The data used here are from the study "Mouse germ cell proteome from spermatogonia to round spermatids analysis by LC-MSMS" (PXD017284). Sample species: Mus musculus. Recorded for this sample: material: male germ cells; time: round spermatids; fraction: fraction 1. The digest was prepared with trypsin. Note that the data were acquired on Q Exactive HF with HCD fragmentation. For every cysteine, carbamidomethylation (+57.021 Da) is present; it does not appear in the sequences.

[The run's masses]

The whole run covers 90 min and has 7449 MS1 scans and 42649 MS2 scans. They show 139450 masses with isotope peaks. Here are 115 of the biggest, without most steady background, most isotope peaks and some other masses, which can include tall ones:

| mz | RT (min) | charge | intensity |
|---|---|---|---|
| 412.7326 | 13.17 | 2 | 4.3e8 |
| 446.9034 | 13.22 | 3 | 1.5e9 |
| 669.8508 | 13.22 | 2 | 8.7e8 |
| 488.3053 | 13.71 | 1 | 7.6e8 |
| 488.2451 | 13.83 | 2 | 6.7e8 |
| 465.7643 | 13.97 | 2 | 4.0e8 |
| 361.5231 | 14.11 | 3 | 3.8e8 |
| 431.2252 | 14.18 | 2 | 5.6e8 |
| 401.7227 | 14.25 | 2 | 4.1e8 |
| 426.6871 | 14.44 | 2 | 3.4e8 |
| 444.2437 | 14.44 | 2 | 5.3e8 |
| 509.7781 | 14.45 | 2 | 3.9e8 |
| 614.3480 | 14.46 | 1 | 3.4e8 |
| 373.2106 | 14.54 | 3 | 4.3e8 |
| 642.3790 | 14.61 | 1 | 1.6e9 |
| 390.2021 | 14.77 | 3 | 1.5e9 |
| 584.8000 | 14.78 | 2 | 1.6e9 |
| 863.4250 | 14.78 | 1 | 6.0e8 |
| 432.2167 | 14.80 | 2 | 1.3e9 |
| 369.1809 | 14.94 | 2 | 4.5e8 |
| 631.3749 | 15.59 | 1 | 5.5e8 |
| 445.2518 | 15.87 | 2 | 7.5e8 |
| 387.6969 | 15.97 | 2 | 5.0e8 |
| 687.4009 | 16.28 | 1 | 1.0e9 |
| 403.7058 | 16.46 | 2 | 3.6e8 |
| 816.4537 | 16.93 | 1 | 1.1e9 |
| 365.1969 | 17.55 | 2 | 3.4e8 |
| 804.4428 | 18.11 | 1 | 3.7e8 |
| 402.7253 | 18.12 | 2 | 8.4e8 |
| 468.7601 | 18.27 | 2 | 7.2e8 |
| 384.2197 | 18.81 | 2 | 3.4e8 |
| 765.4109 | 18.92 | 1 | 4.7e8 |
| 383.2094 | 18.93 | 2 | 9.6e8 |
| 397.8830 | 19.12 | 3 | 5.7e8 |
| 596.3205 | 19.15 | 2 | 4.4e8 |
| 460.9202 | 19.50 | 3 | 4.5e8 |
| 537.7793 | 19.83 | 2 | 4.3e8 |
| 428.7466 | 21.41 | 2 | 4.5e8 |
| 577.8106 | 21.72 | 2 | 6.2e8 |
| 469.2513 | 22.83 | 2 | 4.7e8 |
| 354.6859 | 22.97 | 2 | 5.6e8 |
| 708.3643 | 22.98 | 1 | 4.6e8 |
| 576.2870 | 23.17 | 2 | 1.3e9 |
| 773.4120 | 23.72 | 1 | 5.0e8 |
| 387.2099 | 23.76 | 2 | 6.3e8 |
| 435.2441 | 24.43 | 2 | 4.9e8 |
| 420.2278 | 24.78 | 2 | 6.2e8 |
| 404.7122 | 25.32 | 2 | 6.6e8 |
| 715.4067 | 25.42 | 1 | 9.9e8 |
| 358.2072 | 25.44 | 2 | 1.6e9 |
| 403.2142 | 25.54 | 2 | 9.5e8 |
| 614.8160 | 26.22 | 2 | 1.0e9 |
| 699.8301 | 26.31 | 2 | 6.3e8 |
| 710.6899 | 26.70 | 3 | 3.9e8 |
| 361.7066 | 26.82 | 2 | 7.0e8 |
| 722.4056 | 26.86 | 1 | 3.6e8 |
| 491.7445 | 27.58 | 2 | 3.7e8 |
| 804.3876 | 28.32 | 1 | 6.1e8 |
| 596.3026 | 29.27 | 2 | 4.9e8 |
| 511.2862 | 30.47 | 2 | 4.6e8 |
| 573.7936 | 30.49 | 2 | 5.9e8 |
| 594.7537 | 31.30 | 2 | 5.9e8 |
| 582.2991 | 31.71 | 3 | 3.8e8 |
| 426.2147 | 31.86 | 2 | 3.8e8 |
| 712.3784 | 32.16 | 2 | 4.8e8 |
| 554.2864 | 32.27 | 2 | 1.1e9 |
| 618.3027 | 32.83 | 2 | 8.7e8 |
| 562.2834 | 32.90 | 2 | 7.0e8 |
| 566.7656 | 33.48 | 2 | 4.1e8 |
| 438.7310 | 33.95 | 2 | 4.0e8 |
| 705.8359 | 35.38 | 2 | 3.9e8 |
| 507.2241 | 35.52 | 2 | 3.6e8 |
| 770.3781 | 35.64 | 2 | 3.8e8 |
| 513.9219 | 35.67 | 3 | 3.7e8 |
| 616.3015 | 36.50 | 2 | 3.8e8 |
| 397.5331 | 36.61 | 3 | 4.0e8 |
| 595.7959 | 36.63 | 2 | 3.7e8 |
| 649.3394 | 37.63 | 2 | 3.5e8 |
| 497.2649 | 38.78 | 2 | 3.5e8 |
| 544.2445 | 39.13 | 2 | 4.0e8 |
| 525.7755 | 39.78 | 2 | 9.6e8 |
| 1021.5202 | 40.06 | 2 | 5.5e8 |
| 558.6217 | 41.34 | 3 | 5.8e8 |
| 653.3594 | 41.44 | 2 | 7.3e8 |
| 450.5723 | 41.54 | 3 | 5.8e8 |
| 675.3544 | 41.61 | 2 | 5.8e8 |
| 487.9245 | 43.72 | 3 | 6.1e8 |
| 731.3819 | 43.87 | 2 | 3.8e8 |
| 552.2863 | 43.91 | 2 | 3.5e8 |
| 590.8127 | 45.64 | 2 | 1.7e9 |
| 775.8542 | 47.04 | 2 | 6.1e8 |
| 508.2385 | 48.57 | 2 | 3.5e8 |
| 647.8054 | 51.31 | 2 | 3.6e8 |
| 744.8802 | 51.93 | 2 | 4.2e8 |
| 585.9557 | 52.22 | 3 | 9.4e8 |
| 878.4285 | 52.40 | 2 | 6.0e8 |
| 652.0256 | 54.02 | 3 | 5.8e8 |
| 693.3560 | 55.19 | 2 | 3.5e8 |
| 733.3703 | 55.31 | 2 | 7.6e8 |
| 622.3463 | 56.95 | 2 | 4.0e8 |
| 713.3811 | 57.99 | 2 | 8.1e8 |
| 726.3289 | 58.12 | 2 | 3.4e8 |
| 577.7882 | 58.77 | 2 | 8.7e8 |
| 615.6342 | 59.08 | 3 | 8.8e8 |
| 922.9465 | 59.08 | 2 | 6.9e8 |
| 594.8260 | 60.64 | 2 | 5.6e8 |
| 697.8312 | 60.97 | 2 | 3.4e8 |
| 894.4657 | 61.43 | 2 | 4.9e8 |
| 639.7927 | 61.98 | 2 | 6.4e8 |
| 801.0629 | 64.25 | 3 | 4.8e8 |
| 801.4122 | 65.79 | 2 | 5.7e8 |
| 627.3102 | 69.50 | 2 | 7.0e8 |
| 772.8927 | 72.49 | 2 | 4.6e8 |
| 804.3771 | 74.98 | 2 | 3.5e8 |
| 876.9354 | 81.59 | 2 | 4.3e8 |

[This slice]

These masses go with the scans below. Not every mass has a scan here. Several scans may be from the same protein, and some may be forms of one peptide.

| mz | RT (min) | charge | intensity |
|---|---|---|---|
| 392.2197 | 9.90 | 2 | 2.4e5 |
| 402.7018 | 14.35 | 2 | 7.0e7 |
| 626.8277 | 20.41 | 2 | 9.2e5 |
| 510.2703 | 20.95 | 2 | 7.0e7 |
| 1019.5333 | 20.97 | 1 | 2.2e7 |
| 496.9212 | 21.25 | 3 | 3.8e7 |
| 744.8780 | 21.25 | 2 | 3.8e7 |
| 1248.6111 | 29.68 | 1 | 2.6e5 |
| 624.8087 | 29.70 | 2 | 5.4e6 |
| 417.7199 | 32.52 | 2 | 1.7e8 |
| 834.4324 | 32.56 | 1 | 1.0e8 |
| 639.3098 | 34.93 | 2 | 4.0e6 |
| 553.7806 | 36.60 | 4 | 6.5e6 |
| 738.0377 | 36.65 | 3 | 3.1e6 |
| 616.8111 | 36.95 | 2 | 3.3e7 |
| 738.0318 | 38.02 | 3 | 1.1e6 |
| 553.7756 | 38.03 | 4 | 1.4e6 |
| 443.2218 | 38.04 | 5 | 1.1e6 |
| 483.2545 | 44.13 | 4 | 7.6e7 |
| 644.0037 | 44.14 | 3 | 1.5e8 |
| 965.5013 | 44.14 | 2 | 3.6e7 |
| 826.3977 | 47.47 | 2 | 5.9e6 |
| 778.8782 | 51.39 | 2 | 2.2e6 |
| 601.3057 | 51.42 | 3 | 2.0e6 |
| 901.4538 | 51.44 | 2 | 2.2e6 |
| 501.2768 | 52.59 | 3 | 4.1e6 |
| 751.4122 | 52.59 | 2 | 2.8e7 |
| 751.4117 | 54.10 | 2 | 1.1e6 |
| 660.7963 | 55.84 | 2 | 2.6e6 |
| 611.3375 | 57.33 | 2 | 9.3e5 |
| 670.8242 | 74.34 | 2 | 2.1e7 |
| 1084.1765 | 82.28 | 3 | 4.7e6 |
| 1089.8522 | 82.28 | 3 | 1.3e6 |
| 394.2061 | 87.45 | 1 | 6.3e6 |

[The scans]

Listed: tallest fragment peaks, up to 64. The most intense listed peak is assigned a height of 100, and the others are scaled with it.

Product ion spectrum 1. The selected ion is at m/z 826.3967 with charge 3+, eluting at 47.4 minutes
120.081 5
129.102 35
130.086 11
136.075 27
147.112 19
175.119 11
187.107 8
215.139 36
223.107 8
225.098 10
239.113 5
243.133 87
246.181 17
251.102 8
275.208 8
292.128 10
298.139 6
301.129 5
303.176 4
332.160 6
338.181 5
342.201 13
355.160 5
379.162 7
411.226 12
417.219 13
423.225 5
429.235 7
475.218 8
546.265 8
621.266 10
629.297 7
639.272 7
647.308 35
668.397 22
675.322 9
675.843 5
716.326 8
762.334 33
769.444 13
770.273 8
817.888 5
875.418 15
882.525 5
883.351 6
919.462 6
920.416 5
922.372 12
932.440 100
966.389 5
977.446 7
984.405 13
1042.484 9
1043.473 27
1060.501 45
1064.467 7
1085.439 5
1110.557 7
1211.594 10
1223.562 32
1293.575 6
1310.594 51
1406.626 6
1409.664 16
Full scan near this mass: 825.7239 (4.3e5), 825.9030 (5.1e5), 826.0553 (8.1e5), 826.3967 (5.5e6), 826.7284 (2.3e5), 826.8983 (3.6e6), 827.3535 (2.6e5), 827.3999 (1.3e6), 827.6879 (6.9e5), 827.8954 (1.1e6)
Best candidate: EVKPSDRCSFSFASGTAM[Oxidation]LELK selected as M+1, low, 45%
Source protein: Titin (Ttn, A2ASS6), if the peptide is right
Interpreted peaks: 120.081 (Imm-F), 129.102 (y1-H2O), 130.086 (y1-NH3), 147.112 (y1), 411.226 (y7(2+)), 647.308 (b11(2+)), 1060.501 (y19(2+)), 1293.575 (b11)

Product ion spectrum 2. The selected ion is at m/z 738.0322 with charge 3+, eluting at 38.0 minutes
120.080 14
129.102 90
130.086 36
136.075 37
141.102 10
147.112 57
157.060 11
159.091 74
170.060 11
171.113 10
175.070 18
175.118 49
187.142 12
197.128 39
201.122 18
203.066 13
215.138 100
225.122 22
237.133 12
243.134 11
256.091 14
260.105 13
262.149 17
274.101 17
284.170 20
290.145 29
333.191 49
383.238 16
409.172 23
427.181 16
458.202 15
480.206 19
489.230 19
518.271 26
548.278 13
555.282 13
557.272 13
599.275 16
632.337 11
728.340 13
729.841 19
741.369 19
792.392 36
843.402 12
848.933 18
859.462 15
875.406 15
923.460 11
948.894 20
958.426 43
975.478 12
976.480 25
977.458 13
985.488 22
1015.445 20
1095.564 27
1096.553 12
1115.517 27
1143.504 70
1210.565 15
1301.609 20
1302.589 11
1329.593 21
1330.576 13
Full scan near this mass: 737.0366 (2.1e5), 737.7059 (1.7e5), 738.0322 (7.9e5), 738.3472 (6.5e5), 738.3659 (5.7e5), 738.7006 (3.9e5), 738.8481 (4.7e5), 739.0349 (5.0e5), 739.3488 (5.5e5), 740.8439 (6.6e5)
Best candidate: ELN[Deamidated]SAIGTSKDPEKWGDVHK, fairly high, 90%
Source protein: L-lactate dehydrogenase (Ldhal6b, Q8BVP2)
Interpreted peaks: 129.102 (y1-H2O), 130.086 (y1-NH3), 147.112 (y1), 159.091 (Imm-W), 215.138 (a2), 225.122 (b2-H2O), 243.134 (b2), 256.091 (N[Deamidated]SA-H2O internal), 274.101 (N[Deamidated]SA internal), 284.170 (y2), 383.238 (y3), 427.181 (b4-H2O), 458.202 (WGDV internal), 548.278 (y9(2+)), 555.282 (y5), 599.275 (b12-NH3(2+)), 741.369 (y6), 792.392 (y14(2+)), 848.933 (y15(2+)), 976.480 (y18-H2O(2+)), 985.488 (y18(2+)), 1095.564 (y9), 1210.565 (y10)

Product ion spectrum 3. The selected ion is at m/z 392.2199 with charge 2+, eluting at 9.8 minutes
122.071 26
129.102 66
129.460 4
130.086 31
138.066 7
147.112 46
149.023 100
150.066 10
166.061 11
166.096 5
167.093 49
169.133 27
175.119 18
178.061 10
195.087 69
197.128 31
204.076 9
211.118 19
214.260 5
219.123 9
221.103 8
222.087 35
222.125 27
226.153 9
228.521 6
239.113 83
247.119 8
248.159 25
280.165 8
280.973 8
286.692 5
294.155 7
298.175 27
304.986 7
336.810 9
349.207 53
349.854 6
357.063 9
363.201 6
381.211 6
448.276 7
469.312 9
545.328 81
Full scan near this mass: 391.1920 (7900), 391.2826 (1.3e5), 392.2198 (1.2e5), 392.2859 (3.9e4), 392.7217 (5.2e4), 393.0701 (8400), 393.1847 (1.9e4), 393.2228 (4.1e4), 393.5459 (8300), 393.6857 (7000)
Best candidate: THPVTTK, high, 99%
Source protein: L-lactate dehydrogenase (Ldhal6b, Q8BVP2)
Interpreted peaks: 129.102 (y1-H2O), 130.086 (y1-NH3), 147.112 (y1), 211.118 (a2), 221.103 (b2-H2O), 239.113 (b2), 248.159 (y2), 280.165 (PVT-H2O internal), 298.175 (PVT internal), 349.207 (y3), 448.276 (y4), 545.328 (y5)

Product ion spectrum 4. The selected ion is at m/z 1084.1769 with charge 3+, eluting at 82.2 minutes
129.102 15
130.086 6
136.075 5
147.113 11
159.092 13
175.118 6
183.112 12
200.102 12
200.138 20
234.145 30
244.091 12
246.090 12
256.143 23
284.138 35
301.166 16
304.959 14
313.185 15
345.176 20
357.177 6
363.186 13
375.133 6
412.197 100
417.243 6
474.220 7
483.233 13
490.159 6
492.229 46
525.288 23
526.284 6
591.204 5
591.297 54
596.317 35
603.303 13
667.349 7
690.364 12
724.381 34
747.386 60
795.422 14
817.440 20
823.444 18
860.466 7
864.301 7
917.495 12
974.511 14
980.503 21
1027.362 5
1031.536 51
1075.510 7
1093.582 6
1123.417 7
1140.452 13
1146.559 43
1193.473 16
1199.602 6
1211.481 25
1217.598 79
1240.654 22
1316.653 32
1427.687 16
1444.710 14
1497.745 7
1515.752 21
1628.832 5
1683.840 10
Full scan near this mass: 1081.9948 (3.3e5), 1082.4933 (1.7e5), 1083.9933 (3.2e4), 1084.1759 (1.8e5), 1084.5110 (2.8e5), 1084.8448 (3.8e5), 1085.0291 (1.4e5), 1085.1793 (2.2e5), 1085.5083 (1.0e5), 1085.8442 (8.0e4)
Best candidate: MNEDTGTDYLAPWQLAQVADGGGIGVVEESK, high, 99%
Source protein: Prostaglandin reductase 2 (Ptgr2, Q8VDQ1)
Interpreted peaks: 129.102 (y1-H2O), 130.086 (y1-NH3), 136.075 (Imm-Y), 147.113 (y1), 159.092 (Imm-W), 200.102 (AQ internal), 234.145 (y2), 244.091 (NE internal), 246.090 (b2), 256.143 (PW-CO internal), 284.138 (PW internal), 313.185 (QLA internal), 345.176 (y3-H2O), 363.186 (y3), 375.133 (b3), 412.197 (PWQ internal), 474.220 (y4-H2O), 483.233 (APWQ internal), 490.159 (b4), 492.229 (y4), 591.204 (b5), 591.297 (y5), 596.317 (PWQLA internal), 690.364 (y6), 747.386 (y7), 860.466 (y8), 864.301 (b8), 917.495 (y9), 974.511 (y10), 1027.362 (b9), 1031.536 (y11), 1123.417 (b10-NH3), 1140.452 (b10), 1146.559 (y12), 1193.473 (b11-H2O), 1211.481 (b11), 1217.598 (y13), 1316.653 (y14), 1427.687 (y15-NH3), 1444.710 (y15), 1497.745 (y16-H2O), 1515.752 (y16), 1628.832 (y17)

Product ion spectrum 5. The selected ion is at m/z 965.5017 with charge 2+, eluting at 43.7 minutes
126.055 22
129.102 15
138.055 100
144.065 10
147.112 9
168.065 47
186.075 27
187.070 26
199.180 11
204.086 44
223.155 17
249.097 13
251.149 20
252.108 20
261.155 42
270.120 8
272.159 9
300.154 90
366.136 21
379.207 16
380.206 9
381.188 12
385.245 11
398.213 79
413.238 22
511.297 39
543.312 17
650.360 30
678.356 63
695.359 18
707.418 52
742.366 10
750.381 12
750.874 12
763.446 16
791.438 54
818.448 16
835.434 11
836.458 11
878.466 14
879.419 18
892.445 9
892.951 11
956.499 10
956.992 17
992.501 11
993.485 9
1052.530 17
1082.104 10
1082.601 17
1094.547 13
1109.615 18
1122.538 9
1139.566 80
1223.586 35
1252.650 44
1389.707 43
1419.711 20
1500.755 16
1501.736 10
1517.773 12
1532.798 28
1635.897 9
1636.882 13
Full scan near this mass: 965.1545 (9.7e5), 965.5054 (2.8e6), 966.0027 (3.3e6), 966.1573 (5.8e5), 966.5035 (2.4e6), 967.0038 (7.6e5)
Best candidate: GELIQHISSEEPVLHNK, high, 99%
Source protein: L-lactate dehydrogenase (Ldhal6b, Q8BVP2)
Interpreted peaks: 129.102 (y1-H2O), 147.112 (y1), 187.070 (b2), 223.155 (HI-CO internal), 251.149 (HI internal), 252.108 (HN internal), 261.155 (y2), 272.159 (a3), 300.154 (b3), 379.207 (IQH internal), 380.206 (y3-H2O), 381.188 (y3-NH3), 385.245 (a4), 398.213 (y3), 413.238 (b4), 511.297 (y4), 650.360 (a6), 678.356 (b6), 695.359 (y12(2+)), 707.418 (y6), 750.381 (y13-H2O(2+)), 750.874 (y13-NH3(2+)), 763.446 (a7), 791.438 (b7), 818.448 (y7-H2O), 835.434 (b15(2+)), 836.458 (y7), 878.466 (b8), 892.445 (b16(2+)), 892.951 (b16(2+) M+1), 956.499 (p-H2O(2+)), 956.992 (p-NH3(2+)), 1052.530 (y9), 1094.547 (b10), 1122.538 (y10-NH3), 1139.566 (y10), 1223.586 (b11), 1252.650 (y11), 1389.707 (y12), 1419.711 (b13), 1500.755 (y13-NH3), 1517.773 (y13), 1532.798 (b14)

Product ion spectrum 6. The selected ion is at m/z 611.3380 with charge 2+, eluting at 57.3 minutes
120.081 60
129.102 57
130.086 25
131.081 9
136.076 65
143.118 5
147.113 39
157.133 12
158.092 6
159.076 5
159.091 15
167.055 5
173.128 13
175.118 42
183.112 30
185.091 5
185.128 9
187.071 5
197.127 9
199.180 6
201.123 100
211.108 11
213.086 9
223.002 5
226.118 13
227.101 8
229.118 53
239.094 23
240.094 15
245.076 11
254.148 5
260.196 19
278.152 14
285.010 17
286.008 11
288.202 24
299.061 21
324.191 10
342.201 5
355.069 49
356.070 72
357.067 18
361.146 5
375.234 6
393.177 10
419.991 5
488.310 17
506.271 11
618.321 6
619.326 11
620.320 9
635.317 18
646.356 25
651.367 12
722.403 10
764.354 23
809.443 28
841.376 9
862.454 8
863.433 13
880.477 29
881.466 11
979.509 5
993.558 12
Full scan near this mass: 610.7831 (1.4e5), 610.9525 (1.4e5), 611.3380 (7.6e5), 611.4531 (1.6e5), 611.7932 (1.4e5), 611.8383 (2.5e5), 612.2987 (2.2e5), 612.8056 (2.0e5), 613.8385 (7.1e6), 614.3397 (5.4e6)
Best candidate: EVIASAYN[Deamidated]IIK, fairly high, 95%
Source protein: L-lactate dehydrogenase (Ldhal6b, Q8BVP2)
Interpreted peaks: 129.102 (y1-H2O), 130.086 (y1-NH3), 136.076 (Imm-Y), 147.113 (y1), 201.123 (a2), 211.108 (b2-H2O), 229.118 (b2), 260.196 (y2), 324.191 (b3-H2O), 342.201 (b3), 393.177 (ASAY internal), 488.310 (y4), 651.367 (y5), 722.403 (y6), 809.443 (y7), 862.454 (y8-H2O), 880.477 (y8), 993.558 (y9)

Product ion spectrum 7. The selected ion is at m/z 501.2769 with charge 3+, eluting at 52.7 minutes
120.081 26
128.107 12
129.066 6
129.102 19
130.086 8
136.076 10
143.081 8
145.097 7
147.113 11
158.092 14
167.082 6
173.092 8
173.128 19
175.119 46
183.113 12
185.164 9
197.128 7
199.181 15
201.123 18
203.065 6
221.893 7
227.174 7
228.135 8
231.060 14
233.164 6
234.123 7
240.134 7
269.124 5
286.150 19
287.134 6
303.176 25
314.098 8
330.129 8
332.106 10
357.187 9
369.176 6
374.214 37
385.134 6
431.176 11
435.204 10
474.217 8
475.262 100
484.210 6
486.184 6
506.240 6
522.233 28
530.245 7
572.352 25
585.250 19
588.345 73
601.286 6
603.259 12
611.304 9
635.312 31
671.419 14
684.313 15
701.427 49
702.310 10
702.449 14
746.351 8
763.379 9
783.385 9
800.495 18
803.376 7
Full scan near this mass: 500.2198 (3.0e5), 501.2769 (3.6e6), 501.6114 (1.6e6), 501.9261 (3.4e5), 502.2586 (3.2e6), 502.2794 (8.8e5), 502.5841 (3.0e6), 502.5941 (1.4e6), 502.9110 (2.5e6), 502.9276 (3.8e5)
Best candidate: VTAN[Deamidated]SEVVIITAGAR, fairly high, 95%
Source protein: L-lactate dehydrogenase (Ldhal6b, Q8BVP2)
Interpreted peaks: 129.066 (AG internal), 145.097 (TA-CO internal), 158.092 (y1-NH3), 173.092 (TA internal), 173.128 (a2), 175.119 (y1), 183.113 (b2-H2O), 199.181 (II-CO internal), 201.123 (b2), 203.065 (N[Deamidated]S internal), 227.174 (II internal), 286.150 (y3-NH3), 303.176 (y3), 314.098 (N[Deamidated]SE-H2O internal), 332.106 (N[Deamidated]SE internal), 357.187 (y4-NH3), 369.176 (b4-H2O), 374.214 (y4), 431.176 (N[Deamidated]SEV internal), 474.217 (b5), 475.262 (y5), 585.250 (b6-H2O), 588.345 (y6), 603.259 (b6), 684.313 (b7-H2O), 701.427 (y7), 783.385 (b8-H2O), 800.495 (y8)

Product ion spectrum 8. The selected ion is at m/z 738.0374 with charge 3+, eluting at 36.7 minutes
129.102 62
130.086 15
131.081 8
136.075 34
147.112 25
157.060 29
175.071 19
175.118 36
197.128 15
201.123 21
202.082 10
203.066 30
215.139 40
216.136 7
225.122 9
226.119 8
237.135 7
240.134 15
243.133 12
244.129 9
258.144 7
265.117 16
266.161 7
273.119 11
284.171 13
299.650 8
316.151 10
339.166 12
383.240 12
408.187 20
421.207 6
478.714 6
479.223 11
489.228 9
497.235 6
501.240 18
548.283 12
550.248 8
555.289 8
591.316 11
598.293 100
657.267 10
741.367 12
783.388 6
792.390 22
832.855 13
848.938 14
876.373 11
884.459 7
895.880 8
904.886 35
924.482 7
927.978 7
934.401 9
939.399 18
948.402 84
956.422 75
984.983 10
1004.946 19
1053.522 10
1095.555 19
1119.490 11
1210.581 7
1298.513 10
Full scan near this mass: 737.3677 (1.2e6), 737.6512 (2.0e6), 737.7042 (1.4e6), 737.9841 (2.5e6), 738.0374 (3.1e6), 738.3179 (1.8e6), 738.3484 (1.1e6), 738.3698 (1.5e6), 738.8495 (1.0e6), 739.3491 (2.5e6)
Best candidate: ELNSAIGTSKDPEKWGDVHK selected as M+1, high, 99%
Source protein: L-lactate dehydrogenase (Ldhal6b, Q8BVP2)
Interpreted peaks: 129.102 (y1-H2O), 130.086 (y1-NH3), 147.112 (y1), 215.139 (a2), 225.122 (b2-H2O), 243.133 (b2), 266.161 (y2-H2O), 273.119 (NSA internal), 284.171 (y2), 339.166 (b3-H2O), 383.240 (y3), 497.235 (b5-H2O), 548.283 (y9(2+)), 555.289 (y5), 598.293 (b12-H2O(2+)), 741.367 (y6), 783.388 (y14-H2O(2+)), 792.390 (y14(2+)), 848.938 (y15(2+)), 884.459 (y16(2+)), 927.978 (y17(2+)), 984.983 (y18(2+)), 1095.555 (y9), 1210.581 (y10)

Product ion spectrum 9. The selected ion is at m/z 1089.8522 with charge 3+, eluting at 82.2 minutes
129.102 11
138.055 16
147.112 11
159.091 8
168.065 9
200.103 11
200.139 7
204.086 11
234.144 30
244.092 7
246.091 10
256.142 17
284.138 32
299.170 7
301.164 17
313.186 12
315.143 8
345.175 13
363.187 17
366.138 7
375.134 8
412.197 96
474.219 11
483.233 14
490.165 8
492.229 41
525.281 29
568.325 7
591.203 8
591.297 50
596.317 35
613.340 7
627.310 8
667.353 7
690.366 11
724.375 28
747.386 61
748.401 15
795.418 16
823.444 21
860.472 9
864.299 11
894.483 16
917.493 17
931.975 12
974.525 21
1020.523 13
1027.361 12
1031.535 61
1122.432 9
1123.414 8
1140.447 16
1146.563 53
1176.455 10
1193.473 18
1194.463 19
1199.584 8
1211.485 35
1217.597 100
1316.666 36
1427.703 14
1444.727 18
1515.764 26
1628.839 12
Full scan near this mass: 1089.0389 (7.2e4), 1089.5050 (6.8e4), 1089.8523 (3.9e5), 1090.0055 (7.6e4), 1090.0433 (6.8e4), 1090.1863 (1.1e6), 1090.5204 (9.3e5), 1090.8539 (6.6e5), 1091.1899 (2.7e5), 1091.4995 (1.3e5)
Best candidate: MNEDTGTDYLAPW[Oxidation]QLAQVADGGGIGVVEESK selected as M+1, low, 60% or MNEDTGTDYLAP[Oxidation]WQLAQVADGGGIGVVEESK selected as M+1, very low, 25%
Source protein: Prostaglandin reductase 2 (Ptgr2, Q8VDQ1)
Interpreted peaks (top candidate): 129.102 (y1-H2O), 147.112 (y1), 159.091 (Imm-W), 200.103 (AQ internal), 234.144 (y2), 244.092 (NE internal), 246.091 (b2), 299.170 (AQV internal), 313.186 (QLA internal), 345.175 (y3-H2O), 363.187 (y3), 375.134 (b3), 474.219 (y4-H2O), 492.229 (y4), 591.203 (b5), 591.297 (y5), 690.366 (y6), 747.386 (y7), 860.472 (y8), 864.299 (b8), 917.493 (y9), 1027.361 (b9), 1031.535 (y11), 1122.432 (b10-H2O), 1123.414 (b10-NH3), 1140.447 (b10), 1146.563 (y12), 1193.473 (b11-H2O), 1194.463 (b11-NH3), 1199.584 (y13-H2O), 1211.485 (b11), 1217.597 (y13), 1316.666 (y14), 1427.703 (y15-NH3), 1444.727 (y15), 1515.764 (y16), 1628.839 (y17)

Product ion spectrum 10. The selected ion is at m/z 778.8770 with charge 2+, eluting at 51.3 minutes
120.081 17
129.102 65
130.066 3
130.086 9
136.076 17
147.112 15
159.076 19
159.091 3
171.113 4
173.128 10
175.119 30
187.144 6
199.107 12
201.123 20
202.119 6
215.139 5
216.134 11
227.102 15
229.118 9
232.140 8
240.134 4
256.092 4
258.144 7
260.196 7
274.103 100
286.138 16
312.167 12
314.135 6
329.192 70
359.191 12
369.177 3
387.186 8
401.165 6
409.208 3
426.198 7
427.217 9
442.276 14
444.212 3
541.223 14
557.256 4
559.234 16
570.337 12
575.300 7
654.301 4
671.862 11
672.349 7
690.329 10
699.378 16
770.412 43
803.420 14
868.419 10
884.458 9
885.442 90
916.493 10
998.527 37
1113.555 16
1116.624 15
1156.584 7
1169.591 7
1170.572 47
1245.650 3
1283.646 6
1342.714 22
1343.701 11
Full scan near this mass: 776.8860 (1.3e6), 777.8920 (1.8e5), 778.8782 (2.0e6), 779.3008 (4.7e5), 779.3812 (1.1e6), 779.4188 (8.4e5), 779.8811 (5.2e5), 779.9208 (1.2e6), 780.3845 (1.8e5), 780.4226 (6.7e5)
Best candidate: TGDLGDIN[Deamidated]AEQLPGR, high, 99%
Source protein: Phospholipase A-2-activating protein (Plaa, P27612)
Interpreted peaks: 159.076 (b2), 171.113 (LG internal), 175.119 (y1), 201.123 (DL-CO internal), 229.118 (DL internal), 232.140 (y2), 256.092 (b3-H2O), 274.103 (b3), 286.138 (GDL internal), 312.167 (y3-NH3), 329.192 (y3), 359.191 (a4), 369.177 (b4-H2O), 387.186 (b4), 401.165 (DLGD internal), 426.198 (b5-H2O), 442.276 (y4), 444.212 (b5), 541.223 (b6-H2O), 559.234 (b6), 570.337 (y5), 654.301 (b7-H2O), 699.378 (y6), 770.412 (y7), 868.419 (y8-NH3), 885.442 (y8), 998.527 (y9), 1113.555 (y10), 1170.572 (y11), 1283.646 (y12)

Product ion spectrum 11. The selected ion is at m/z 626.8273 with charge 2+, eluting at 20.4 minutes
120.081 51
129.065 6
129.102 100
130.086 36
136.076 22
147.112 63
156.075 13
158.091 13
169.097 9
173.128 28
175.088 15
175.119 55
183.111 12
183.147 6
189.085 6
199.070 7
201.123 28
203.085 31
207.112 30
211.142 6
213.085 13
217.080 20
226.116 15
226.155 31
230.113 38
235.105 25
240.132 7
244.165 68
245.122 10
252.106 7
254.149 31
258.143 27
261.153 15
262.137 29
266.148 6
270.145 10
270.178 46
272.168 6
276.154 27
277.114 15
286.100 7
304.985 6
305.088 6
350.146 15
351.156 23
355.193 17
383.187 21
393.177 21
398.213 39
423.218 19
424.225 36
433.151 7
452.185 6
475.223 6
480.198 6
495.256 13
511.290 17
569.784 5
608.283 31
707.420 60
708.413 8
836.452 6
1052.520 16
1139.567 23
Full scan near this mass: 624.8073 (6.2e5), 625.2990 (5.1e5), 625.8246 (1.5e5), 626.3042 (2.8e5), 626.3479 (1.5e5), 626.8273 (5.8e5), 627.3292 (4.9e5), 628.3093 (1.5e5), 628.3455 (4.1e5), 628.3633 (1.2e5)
Against scan 5, the neutral mass is about 677.35 Da lighter. Shared peaks include scan 5's y1, y2, y3, y4, y6, y7, y9 and y10. Moved by the same mass: scan 5's b8 to 201.123 (b2 here).
Best candidate: ISSEEPVLHNK, high, 99%
Source protein: L-lactate dehydrogenase (Ldhal6b, Q8BVP2)
Interpreted peaks: 129.102 (y1-H2O), 130.086 (y1-NH3), 147.112 (y1), 173.128 (a2), 183.111 (b2-H2O), 201.123 (b2), 261.153 (y2), 270.145 (b3-H2O), 398.213 (y3), 511.290 (y4), 707.420 (y6), 836.452 (y7), 1052.520 (y9), 1139.567 (y10)

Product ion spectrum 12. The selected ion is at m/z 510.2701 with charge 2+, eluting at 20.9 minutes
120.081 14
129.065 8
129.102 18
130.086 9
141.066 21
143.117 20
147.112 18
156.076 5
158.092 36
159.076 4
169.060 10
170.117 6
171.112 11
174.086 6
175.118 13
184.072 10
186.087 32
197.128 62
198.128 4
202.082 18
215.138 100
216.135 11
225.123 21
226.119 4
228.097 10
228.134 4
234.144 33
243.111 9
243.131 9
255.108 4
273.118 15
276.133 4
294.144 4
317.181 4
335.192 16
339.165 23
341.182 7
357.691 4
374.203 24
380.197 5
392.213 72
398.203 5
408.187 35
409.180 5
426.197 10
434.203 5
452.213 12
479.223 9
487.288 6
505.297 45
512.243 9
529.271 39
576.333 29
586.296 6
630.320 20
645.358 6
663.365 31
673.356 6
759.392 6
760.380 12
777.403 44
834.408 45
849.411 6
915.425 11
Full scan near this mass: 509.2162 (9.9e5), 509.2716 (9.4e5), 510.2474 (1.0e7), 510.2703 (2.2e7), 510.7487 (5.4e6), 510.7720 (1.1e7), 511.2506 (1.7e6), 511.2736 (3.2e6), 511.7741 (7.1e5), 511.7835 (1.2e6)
Best candidate: ELNSAIGTSK, high, 99%
Source protein: L-lactate dehydrogenase (Ldhal6b, Q8BVP2)
Interpreted peaks: 129.102 (y1-H2O), 130.086 (y1-NH3), 141.066 (SA-H2O internal), 143.117 (IG-CO internal), 147.112 (y1), 159.076 (SA internal), 171.112 (IG internal), 174.086 (NS-CO internal), 184.072 (NS-H2O internal), 202.082 (NS internal), 215.138 (a2), 216.135 (y2-H2O), 225.123 (b2-H2O), 228.134 (LN internal), 234.144 (y2), 243.131 (b2), 255.108 (NSA-H2O internal), 273.118 (NSA internal), 317.181 (y3-H2O), 335.192 (y3), 339.165 (b3-H2O), 374.203 (y4-H2O), 392.213 (y4), 426.197 (b4-H2O), 487.288 (y5-H2O), 505.297 (y5), 576.333 (y6), 645.358 (y7-H2O), 663.365 (y7), 759.392 (y8-H2O), 760.380 (y8-NH3), 777.403 (y8)

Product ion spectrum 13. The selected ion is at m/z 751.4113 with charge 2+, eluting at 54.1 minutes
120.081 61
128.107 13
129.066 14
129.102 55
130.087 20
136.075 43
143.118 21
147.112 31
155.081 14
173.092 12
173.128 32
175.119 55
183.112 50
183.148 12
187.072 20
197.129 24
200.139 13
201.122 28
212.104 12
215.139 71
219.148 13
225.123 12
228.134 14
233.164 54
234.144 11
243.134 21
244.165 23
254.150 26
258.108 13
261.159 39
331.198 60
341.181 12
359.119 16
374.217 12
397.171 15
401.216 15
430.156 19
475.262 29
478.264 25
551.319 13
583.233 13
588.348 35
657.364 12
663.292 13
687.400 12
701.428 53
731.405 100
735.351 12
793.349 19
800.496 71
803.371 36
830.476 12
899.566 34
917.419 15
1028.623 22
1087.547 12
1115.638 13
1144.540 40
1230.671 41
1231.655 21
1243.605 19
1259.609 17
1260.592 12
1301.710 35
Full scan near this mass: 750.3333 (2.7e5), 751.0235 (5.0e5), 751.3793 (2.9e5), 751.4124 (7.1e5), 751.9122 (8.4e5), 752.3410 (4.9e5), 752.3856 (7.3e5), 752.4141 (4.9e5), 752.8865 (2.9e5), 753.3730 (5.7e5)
Same neutral mass as scan 7, at another charge. The peaks in common include scan 7's b2, y1, y4, y5, y6, y7 and y8.
Best candidate: VTAN[Deamidated]SEVVIITAGAR, high, 99%
Source protein: L-lactate dehydrogenase (Ldhal6b, Q8BVP2)
Interpreted peaks: 173.128 (a2), 175.119 (y1), 183.112 (b2-H2O), 201.122 (b2), 244.165 (a3), 254.150 (b3-H2O), 374.217 (y4), 475.262 (y5), 588.348 (y6), 701.428 (y7), 800.496 (y8), 899.566 (y9), 1028.623 (y10), 1115.638 (y11), 1230.671 (y12), 1301.710 (y13)

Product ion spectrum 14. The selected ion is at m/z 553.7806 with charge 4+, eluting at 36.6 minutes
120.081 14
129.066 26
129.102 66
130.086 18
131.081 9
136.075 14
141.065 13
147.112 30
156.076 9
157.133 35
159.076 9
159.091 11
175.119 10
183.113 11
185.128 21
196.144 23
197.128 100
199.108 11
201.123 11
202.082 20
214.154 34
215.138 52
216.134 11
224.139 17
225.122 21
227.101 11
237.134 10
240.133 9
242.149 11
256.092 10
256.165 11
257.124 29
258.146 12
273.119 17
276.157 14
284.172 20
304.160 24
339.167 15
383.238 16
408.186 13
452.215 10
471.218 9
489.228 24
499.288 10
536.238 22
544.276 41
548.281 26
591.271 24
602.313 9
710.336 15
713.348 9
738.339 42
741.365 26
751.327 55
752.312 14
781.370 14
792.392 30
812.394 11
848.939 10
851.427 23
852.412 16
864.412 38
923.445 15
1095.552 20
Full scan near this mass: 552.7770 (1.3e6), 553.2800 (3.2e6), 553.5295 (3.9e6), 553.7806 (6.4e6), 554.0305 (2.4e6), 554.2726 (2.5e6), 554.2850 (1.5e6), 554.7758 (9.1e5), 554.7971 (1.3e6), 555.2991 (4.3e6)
Best candidate: ELNSAIGTSKDPEKWGDVHK selected as M+1, fairly high, 90%
Source protein: L-lactate dehydrogenase (Ldhal6b, Q8BVP2)
Interpreted peaks: 129.102 (y1-H2O), 130.086 (y1-NH3), 147.112 (y1), 159.091 (Imm-W), 215.138 (a2), 225.122 (b2-H2O), 242.149 (AIG internal), 273.119 (NSA internal), 284.172 (y2), 339.167 (b3-H2O), 383.238 (y3), 548.281 (y9(2+)), 741.365 (y6), 792.392 (y14(2+)), 848.939 (y15(2+)), 1095.552 (y9)

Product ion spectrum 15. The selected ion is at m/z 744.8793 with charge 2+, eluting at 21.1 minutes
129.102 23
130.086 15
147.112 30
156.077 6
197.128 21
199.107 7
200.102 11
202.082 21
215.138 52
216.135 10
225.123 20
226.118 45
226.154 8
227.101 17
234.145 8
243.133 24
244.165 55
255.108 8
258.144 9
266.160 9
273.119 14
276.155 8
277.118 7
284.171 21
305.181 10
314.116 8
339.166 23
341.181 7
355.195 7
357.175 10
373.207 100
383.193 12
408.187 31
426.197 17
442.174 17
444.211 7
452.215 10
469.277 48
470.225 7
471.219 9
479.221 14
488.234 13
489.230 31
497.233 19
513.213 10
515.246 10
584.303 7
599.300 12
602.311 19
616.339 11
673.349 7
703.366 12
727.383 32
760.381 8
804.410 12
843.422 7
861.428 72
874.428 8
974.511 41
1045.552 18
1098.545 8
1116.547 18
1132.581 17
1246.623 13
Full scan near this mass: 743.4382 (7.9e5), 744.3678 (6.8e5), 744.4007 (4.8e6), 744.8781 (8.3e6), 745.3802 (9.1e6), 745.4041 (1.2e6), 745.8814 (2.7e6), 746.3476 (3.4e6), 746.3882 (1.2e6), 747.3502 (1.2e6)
Against scan 12, this peptide measures about 469.22 Da heavier. Shared peaks include scan 12's b2 and y1. Moved by the same mass: that scan's y2 to 703.366 (y6 here), y3 to 804.410 (y7 here), y4 to 861.428 (y8 here), y5 to 974.511 (y9 here), y6 to 1045.552 (y10 here).
Best candidate: ELNSAIGTSKDPEK, high, 99%
Source protein: L-lactate dehydrogenase (Ldhal6b, Q8BVP2)
Interpreted peaks: 129.102 (y1-H2O), 130.086 (y1-NH3), 147.112 (y1), 199.107 (PE-CO internal), 202.082 (NS internal), 215.138 (a2), 216.135 (SK internal), 225.123 (b2-H2O), 227.101 (PE internal), 243.133 (b2), 255.108 (NSA-H2O internal), 258.144 (y2-H2O), 273.119 (NSA internal), 276.155 (y2), 339.166 (b3-H2O), 341.181 (KDP internal), 355.195 (y3-H2O), 357.175 (b3), 373.207 (y3), 426.197 (b4-H2O), 444.211 (b4), 470.225 (y4-H2O), 488.234 (y4), 497.233 (b5-H2O), 515.246 (b5), 599.300 (y5-NH3), 703.366 (y6), 804.410 (y7), 843.422 (y8-H2O), 861.428 (y8), 974.511 (y9), 1045.552 (y10), 1098.545 (b11-H2O), 1116.547 (b11), 1132.581 (y11), 1246.623 (y12)

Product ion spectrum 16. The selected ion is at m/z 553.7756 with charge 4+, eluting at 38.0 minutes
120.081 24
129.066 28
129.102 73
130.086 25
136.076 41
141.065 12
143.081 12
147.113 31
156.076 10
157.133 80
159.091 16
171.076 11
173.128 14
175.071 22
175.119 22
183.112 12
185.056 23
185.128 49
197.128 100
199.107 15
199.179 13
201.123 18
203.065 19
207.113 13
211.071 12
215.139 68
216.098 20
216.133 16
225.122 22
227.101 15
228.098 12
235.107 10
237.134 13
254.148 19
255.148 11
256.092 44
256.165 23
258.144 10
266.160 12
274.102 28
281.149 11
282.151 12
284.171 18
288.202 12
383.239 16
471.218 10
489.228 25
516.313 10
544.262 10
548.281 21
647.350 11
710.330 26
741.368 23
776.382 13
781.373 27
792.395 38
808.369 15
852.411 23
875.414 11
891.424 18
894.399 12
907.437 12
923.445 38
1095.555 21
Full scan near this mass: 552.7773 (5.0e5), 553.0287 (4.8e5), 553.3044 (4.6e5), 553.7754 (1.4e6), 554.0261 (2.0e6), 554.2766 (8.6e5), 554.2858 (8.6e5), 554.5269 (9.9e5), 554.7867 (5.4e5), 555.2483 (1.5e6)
The same neutral mass as scan 2, in a different charge state and at about the same time. Shared peaks include that scan's y1, y2, y3, y6, y9, y9(2+) and y14(2+).
Best candidate: ELN[Deamidated]SAIGTSKDPEKWGDVHK, fairly high, 90%
Source protein: L-lactate dehydrogenase (Ldhal6b, Q8BVP2)
Interpreted peaks: 129.102 (y1-H2O), 130.086 (y1-NH3), 147.113 (y1), 159.091 (Imm-W), 215.139 (a2), 225.122 (b2-H2O), 256.092 (N[Deamidated]SA-H2O internal), 266.160 (y2-H2O), 274.102 (N[Deamidated]SA internal), 284.171 (y2), 383.239 (y3), 548.281 (y9(2+)), 741.368 (y6), 792.395 (y14(2+)), 1095.555 (y9)

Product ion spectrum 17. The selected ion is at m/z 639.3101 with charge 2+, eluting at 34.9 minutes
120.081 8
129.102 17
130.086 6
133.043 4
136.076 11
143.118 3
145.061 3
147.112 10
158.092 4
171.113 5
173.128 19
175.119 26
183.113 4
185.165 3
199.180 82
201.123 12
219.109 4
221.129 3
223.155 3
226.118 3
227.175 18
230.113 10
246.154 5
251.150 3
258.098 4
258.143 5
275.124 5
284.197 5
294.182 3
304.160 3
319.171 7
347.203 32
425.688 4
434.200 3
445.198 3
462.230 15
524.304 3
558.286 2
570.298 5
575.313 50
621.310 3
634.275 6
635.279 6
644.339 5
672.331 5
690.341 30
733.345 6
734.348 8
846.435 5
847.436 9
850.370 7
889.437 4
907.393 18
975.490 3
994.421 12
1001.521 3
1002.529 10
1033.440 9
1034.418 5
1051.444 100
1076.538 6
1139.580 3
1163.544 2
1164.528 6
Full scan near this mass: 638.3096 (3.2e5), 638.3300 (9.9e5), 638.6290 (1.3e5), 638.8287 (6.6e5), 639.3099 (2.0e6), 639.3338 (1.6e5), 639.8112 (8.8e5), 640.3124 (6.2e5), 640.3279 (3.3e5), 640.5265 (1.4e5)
Best candidate: IIGSGCN[Deamidated]LDTAR, high, 99%
Source protein: L-lactate dehydrogenase (Ldhal6b, Q8BVP2)
Interpreted peaks: 133.043 (Imm-C(cam)), 143.118 (IG-CO internal), 145.061 (GS internal), 158.092 (y1-NH3), 171.113 (IG internal), 175.119 (y1), 199.180 (a2), 227.175 (b2), 246.154 (y2), 258.143 (IGS internal), 284.197 (b3), 347.203 (y3), 425.688 (y7(2+)), 445.198 (y4-NH3), 462.230 (y4), 558.286 (y5-NH3), 575.313 (y5), 672.331 (y6-H2O), 690.341 (y6), 850.370 (y7), 907.393 (y8), 994.421 (y9), 1033.440 (y10-H2O), 1034.418 (y10-NH3), 1051.444 (y10), 1164.528 (y11)

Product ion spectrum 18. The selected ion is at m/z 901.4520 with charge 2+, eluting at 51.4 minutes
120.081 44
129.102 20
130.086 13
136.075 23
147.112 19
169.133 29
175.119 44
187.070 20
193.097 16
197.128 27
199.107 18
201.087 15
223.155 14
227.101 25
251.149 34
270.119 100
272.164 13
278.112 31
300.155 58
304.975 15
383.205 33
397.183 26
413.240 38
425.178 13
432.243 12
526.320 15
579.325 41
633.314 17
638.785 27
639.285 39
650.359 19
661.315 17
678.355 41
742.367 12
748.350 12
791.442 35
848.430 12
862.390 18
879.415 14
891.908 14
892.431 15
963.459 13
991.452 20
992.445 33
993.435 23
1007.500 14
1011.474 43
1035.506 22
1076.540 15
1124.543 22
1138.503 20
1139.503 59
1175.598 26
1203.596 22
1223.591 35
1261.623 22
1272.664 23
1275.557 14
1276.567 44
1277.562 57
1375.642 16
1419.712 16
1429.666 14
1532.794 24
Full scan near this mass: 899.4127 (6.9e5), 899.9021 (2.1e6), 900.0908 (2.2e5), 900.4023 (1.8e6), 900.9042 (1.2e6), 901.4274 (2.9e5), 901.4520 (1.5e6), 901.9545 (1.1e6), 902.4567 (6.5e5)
Against scan 5, this peptide measures about 128.10 Da lighter. Shared peaks include scan 5's b2, b3, b4, b6, b7, b11, b13 and b14. Shifted by that mass: scan 5's y3 to 270.119 (y2 here), y4 to 383.205 (y3 here), y6 to 579.325 (y5 here), y10 to 1011.474 (y9 here), y12 to 1261.623 (y11 here).
Best candidate: GELIQHISSEEPVLHN, high, 99%
Source protein: L-lactate dehydrogenase (Ldhal6b, Q8BVP2)
Interpreted peaks: 187.070 (b2), 270.119 (y2), 272.164 (a3), 300.155 (b3), 383.205 (y3), 413.240 (b4), 579.325 (y5), 650.359 (a6), 678.355 (b6), 791.442 (b7), 1011.474 (y9), 1076.540 (b10-H2O), 1223.591 (b11), 1261.623 (y11), 1419.712 (b13), 1532.794 (b14)

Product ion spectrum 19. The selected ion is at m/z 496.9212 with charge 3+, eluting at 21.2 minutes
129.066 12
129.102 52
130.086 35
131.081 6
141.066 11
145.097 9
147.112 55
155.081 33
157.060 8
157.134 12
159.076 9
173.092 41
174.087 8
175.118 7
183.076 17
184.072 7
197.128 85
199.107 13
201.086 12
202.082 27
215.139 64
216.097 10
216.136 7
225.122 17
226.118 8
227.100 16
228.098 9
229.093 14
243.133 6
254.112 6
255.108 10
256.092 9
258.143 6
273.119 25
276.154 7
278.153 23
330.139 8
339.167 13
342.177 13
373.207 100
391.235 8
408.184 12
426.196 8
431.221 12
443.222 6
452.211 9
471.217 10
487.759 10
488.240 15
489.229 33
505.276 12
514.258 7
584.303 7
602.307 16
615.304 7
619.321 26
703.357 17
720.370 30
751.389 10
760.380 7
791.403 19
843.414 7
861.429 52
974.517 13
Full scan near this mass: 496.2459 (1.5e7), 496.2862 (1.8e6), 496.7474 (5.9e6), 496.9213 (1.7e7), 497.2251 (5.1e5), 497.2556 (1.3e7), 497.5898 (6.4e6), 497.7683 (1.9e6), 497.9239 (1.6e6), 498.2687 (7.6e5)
The same neutral mass as scan 15, in a different charge state and at about the same time. Recurring here: that scan's b2, y1, y2, y3, y4, y6, y8 and y9.
Best candidate: ELNSAIGTSKDPEK, high, 99%
Source protein: L-lactate dehydrogenase (Ldhal6b, Q8BVP2)
Interpreted peaks: 129.102 (y1-H2O), 130.086 (y1-NH3), 147.112 (y1), 215.139 (a2), 225.122 (b2-H2O), 243.133 (b2), 255.108 (NSA-H2O internal), 258.143 (y2-H2O), 273.119 (NSA internal), 276.154 (y2), 339.167 (b3-H2O), 373.207 (y3), 426.196 (b4-H2O), 431.221 (y8(2+)), 487.759 (y9(2+)), 488.240 (y4), 615.304 (y12-NH3(2+)), 703.357 (y6), 843.414 (y8-H2O), 861.429 (y8), 974.517 (y9)

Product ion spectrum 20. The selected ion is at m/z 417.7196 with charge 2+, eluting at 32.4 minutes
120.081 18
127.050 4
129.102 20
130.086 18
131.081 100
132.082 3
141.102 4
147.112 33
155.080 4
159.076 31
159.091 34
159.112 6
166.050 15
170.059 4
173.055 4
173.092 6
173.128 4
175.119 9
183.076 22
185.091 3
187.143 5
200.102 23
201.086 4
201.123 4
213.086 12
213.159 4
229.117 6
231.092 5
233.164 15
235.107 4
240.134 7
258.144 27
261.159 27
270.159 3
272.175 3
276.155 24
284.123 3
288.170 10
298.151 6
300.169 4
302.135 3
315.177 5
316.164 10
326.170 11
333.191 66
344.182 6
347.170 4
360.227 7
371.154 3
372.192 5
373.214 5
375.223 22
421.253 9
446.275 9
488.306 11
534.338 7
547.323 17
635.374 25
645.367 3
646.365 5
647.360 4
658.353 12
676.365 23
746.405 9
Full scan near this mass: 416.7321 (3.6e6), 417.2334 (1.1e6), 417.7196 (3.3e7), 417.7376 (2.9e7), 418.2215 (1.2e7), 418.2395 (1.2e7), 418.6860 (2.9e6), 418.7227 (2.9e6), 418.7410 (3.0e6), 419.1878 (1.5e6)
Best candidate: SAETIWK, high, 99%
Source protein: L-lactate dehydrogenase (Ldhal6b, Q8BVP2)
Interpreted peaks: 129.102 (y1-H2O), 130.086 (y1-NH3), 131.081 (a2), 147.112 (y1), 159.076 (b2), 159.091 (Imm-W), 173.092 (AE-CO internal), 183.076 (AE-H2O internal), 201.086 (AE internal), 272.175 (IW-CO internal), 284.123 (AET-H2O internal), 300.169 (IW internal), 302.135 (AET internal), 316.164 (y2-NH3), 326.170 (ETI-H2O internal), 333.191 (y2), 344.182 (ETI internal), 371.154 (b4-H2O), 446.275 (y3), 547.323 (y4), 658.353 (y5-H2O), 676.365 (y5)
Apparently also in the isolation window: AQFLVEK (2+), giving 200.102 (b2), 276.155 (y2), 347.170 (b3), 375.223 (y3), 488.306 (y4), 635.374 (y5)

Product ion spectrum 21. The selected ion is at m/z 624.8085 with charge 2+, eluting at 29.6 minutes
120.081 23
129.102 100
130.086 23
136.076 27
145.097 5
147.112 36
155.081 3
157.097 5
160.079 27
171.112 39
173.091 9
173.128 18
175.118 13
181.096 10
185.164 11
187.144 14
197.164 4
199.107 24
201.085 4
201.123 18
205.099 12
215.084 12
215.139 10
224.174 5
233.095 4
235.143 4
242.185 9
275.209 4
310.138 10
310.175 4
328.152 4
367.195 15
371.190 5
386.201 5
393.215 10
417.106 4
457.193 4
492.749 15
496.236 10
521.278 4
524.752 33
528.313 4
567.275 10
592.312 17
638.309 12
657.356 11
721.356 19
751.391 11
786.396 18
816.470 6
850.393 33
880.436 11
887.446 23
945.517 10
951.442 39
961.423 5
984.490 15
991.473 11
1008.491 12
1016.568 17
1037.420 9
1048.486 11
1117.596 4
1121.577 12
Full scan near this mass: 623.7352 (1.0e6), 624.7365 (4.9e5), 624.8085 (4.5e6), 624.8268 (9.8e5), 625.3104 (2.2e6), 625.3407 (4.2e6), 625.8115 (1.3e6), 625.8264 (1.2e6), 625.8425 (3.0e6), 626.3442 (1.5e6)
Best candidate: LSPTEEAQM[Oxidation]VK, high, 99%
Source protein: L-lactate dehydrogenase (Ldhal6b, Q8BVP2)
Interpreted peaks: 129.102 (y1-H2O), 130.086 (y1-NH3), 147.112 (y1), 173.128 (a2), 201.123 (b2), 310.138 (PTE-H2O internal), 328.152 (PTE internal), 393.215 (y3), 457.193 (PTEE internal), 492.749 (y9-CH4SO(2+)), 521.278 (y4), 524.752 (y9(2+)), 528.313 (y5-CH4SO), 592.312 (y5), 657.356 (y6-CH4SO), 721.356 (y6), 786.396 (y7-CH4SO), 850.393 (y7), 887.446 (y8-CH4SO), 951.442 (y8), 984.490 (y9-CH4SO), 1048.486 (y9)
Apparently also in the isolation window: KLQELAAEGYK (2+), giving 242.185 (b2), 310.175 (y2), 367.195 (y3), 496.236 (y4), 567.275 (y5), 638.309 (y6), 751.391 (y7), 880.436 (y8), 1008.491 (y9), 1121.577 (y10)

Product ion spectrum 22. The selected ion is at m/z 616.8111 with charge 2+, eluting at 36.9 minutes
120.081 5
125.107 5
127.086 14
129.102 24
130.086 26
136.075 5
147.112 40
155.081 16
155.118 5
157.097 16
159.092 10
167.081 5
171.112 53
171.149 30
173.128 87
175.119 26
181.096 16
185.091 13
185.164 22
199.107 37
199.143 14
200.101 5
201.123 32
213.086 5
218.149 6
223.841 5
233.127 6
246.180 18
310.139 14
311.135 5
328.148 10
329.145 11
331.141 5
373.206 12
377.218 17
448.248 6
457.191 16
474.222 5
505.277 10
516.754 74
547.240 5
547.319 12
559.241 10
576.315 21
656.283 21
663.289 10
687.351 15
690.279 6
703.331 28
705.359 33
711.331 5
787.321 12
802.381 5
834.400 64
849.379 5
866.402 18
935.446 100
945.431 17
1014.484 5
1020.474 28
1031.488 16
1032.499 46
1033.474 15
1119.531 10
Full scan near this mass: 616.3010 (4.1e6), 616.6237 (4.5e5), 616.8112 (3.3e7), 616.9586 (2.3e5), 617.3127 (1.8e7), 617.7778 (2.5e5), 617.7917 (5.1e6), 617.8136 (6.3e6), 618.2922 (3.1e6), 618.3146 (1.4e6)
Against scan 21, the neutral mass is about 15.99 Da lighter. Recurring here: scan 21's b2 and y1. Shifted by that mass: scan 21's y3 to 377.218, y4 to 505.277, y5 to 576.315, y6 to 705.359, y7 to 834.400.
Best candidate: LSPTEEAQMVK, high, 99%
Source protein: L-lactate dehydrogenase (Ldhal6b, Q8BVP2)
Interpreted peaks: 129.102 (y1-H2O), 130.086 (y1-NH3), 147.112 (y1), 157.097 (SP-CO internal), 167.081 (SP-H2O internal), 171.112 (PT-CO internal), 173.128 (a2), 181.096 (PT-H2O internal), 185.091 (SP internal), 199.107 (PT internal), 200.101 (AQ internal), 201.123 (b2), 246.180 (y2), 310.139 (PTE-H2O internal), 311.135 (EAQ-H2O internal), 328.148 (PTE internal), 329.145 (EAQ internal), 331.141 (AQM internal), 377.218 (y3), 457.191 (PTEE internal), 505.277 (y4), 516.754 (y9(2+)), 576.315 (y5), 656.283 (PTEEAQ internal), 687.351 (y6-H2O), 705.359 (y6), 834.400 (y7), 935.446 (y8), 1014.484 (y9-H2O), 1032.499 (y9), 1119.531 (y10)

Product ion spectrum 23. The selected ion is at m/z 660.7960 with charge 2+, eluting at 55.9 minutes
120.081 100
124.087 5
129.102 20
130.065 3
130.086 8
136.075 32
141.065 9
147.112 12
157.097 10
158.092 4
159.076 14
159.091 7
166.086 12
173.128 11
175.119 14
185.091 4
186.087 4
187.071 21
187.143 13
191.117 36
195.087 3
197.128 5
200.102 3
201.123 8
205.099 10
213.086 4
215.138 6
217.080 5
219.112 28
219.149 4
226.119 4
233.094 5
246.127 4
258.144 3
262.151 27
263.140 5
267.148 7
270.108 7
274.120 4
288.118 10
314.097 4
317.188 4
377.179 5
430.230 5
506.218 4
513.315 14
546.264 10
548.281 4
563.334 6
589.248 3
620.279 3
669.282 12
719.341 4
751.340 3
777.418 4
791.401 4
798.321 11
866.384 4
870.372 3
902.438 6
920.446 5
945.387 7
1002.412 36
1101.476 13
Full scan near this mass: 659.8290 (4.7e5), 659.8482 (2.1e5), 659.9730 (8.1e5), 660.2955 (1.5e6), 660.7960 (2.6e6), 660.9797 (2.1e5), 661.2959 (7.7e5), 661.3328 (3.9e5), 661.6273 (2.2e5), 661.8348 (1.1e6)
Best candidate: AFVGFEYEDSR selected as M+1, fairly high, 90%
Interpreted peaks: 120.081 (Imm-F), 129.102 (VG-CO internal), 136.075 (Imm-Y), 157.097 (VG internal), 158.092 (y1-NH3), 175.119 (y1), 191.117 (a2), 219.112 (b2), 262.151 (y2), 377.179 (y3), 506.218 (y4), 669.282 (y5), 798.321 (y6), 945.387 (y7), 1002.412 (y8), 1101.476 (y9)

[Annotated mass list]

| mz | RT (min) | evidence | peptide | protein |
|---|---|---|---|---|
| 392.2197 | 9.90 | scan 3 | THPVTTK | Ldhal6b |
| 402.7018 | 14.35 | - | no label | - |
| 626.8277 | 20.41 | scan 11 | ISSEEPVLHNK | Ldhal6b |
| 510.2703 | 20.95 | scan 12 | ELNSAIGTSK | Ldhal6b |
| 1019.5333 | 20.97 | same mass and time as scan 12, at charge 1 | ELNSAIGTSK | Ldhal6b |
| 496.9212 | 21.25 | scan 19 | ELNSAIGTSKDPEK | Ldhal6b |
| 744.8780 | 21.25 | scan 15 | ELNSAIGTSKDPEK | Ldhal6b |
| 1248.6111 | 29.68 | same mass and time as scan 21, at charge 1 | LSPTEEAQM[Oxidation]VK | Ldhal6b |
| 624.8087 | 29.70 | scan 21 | LSPTEEAQM[Oxidation]VK | Ldhal6b |
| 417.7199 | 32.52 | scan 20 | SAETIWK | Ldhal6b |
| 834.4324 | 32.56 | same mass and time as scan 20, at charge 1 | SAETIWK | Ldhal6b |
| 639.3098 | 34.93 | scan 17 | IIGSGCN[Deamidated]LDTAR | Ldhal6b |
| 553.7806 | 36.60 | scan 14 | ELNSAIGTSKDPEKWGDVHK selected as M+1 | Ldhal6b |
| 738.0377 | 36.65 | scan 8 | ELNSAIGTSKDPEKWGDVHK selected as M+1 | Ldhal6b |
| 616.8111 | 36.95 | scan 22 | LSPTEEAQMVK | Ldhal6b |
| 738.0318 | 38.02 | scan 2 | ELN[Deamidated]SAIGTSKDPEKWGDVHK | Ldhal6b |
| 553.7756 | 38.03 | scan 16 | ELN[Deamidated]SAIGTSKDPEKWGDVHK | Ldhal6b |
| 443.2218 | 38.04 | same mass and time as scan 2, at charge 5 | ELN[Deamidated]SAIGTSKDPEKWGDVHK | Ldhal6b |
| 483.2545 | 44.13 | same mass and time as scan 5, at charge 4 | GELIQHISSEEPVLHNK | Ldhal6b |
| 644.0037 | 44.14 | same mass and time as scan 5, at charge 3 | GELIQHISSEEPVLHNK | Ldhal6b |
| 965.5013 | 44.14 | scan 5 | GELIQHISSEEPVLHNK | Ldhal6b |
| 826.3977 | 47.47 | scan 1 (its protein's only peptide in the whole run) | EVKPSDRCSFSFASGTAM[Oxidation]LELK selected as M+1 (only a guess) | Ttn, if the peptide is right (rests on one peptide) |
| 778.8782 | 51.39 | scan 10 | TGDLGDIN[Deamidated]AEQLPGR | Plaa |
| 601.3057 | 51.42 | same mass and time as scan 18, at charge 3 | GELIQHISSEEPVLHN | Ldhal6b |
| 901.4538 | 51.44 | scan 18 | GELIQHISSEEPVLHN | Ldhal6b |
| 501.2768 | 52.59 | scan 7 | VTAN[Deamidated]SEVVIITAGAR | Ldhal6b |
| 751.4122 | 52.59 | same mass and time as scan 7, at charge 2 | VTAN[Deamidated]SEVVIITAGAR | Ldhal6b |
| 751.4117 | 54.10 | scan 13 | VTAN[Deamidated]SEVVIITAGAR | Ldhal6b |
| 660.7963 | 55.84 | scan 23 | AFVGFEYEDSR selected as M+1 | - |
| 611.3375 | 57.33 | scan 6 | EVIASAYN[Deamidated]IIK | Ldhal6b |
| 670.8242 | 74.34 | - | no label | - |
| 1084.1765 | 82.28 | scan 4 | MNEDTGTDYLAPWQLAQVADGGGIGVVEESK | Ptgr2 |
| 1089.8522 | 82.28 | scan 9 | MNEDTGTDYLAPW[Oxidation]QLAQVADGGGIGVVEESK selected as M+1 (site uncertain) | Ptgr2 |
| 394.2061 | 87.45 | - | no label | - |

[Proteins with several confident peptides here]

- Scans 2, 3, 5, 6, 7, 8, 11, 12, 13, 14, 15, 16, 17, 18, 19, 20, 21 and 22: 12 peptides of L-lactate dehydrogenase (Ldhal6b, Q8BVP2). These scans cover residues 56-72, 135-149, 208-219, 263-293, 320-326 and 358-375 of its 382 residues.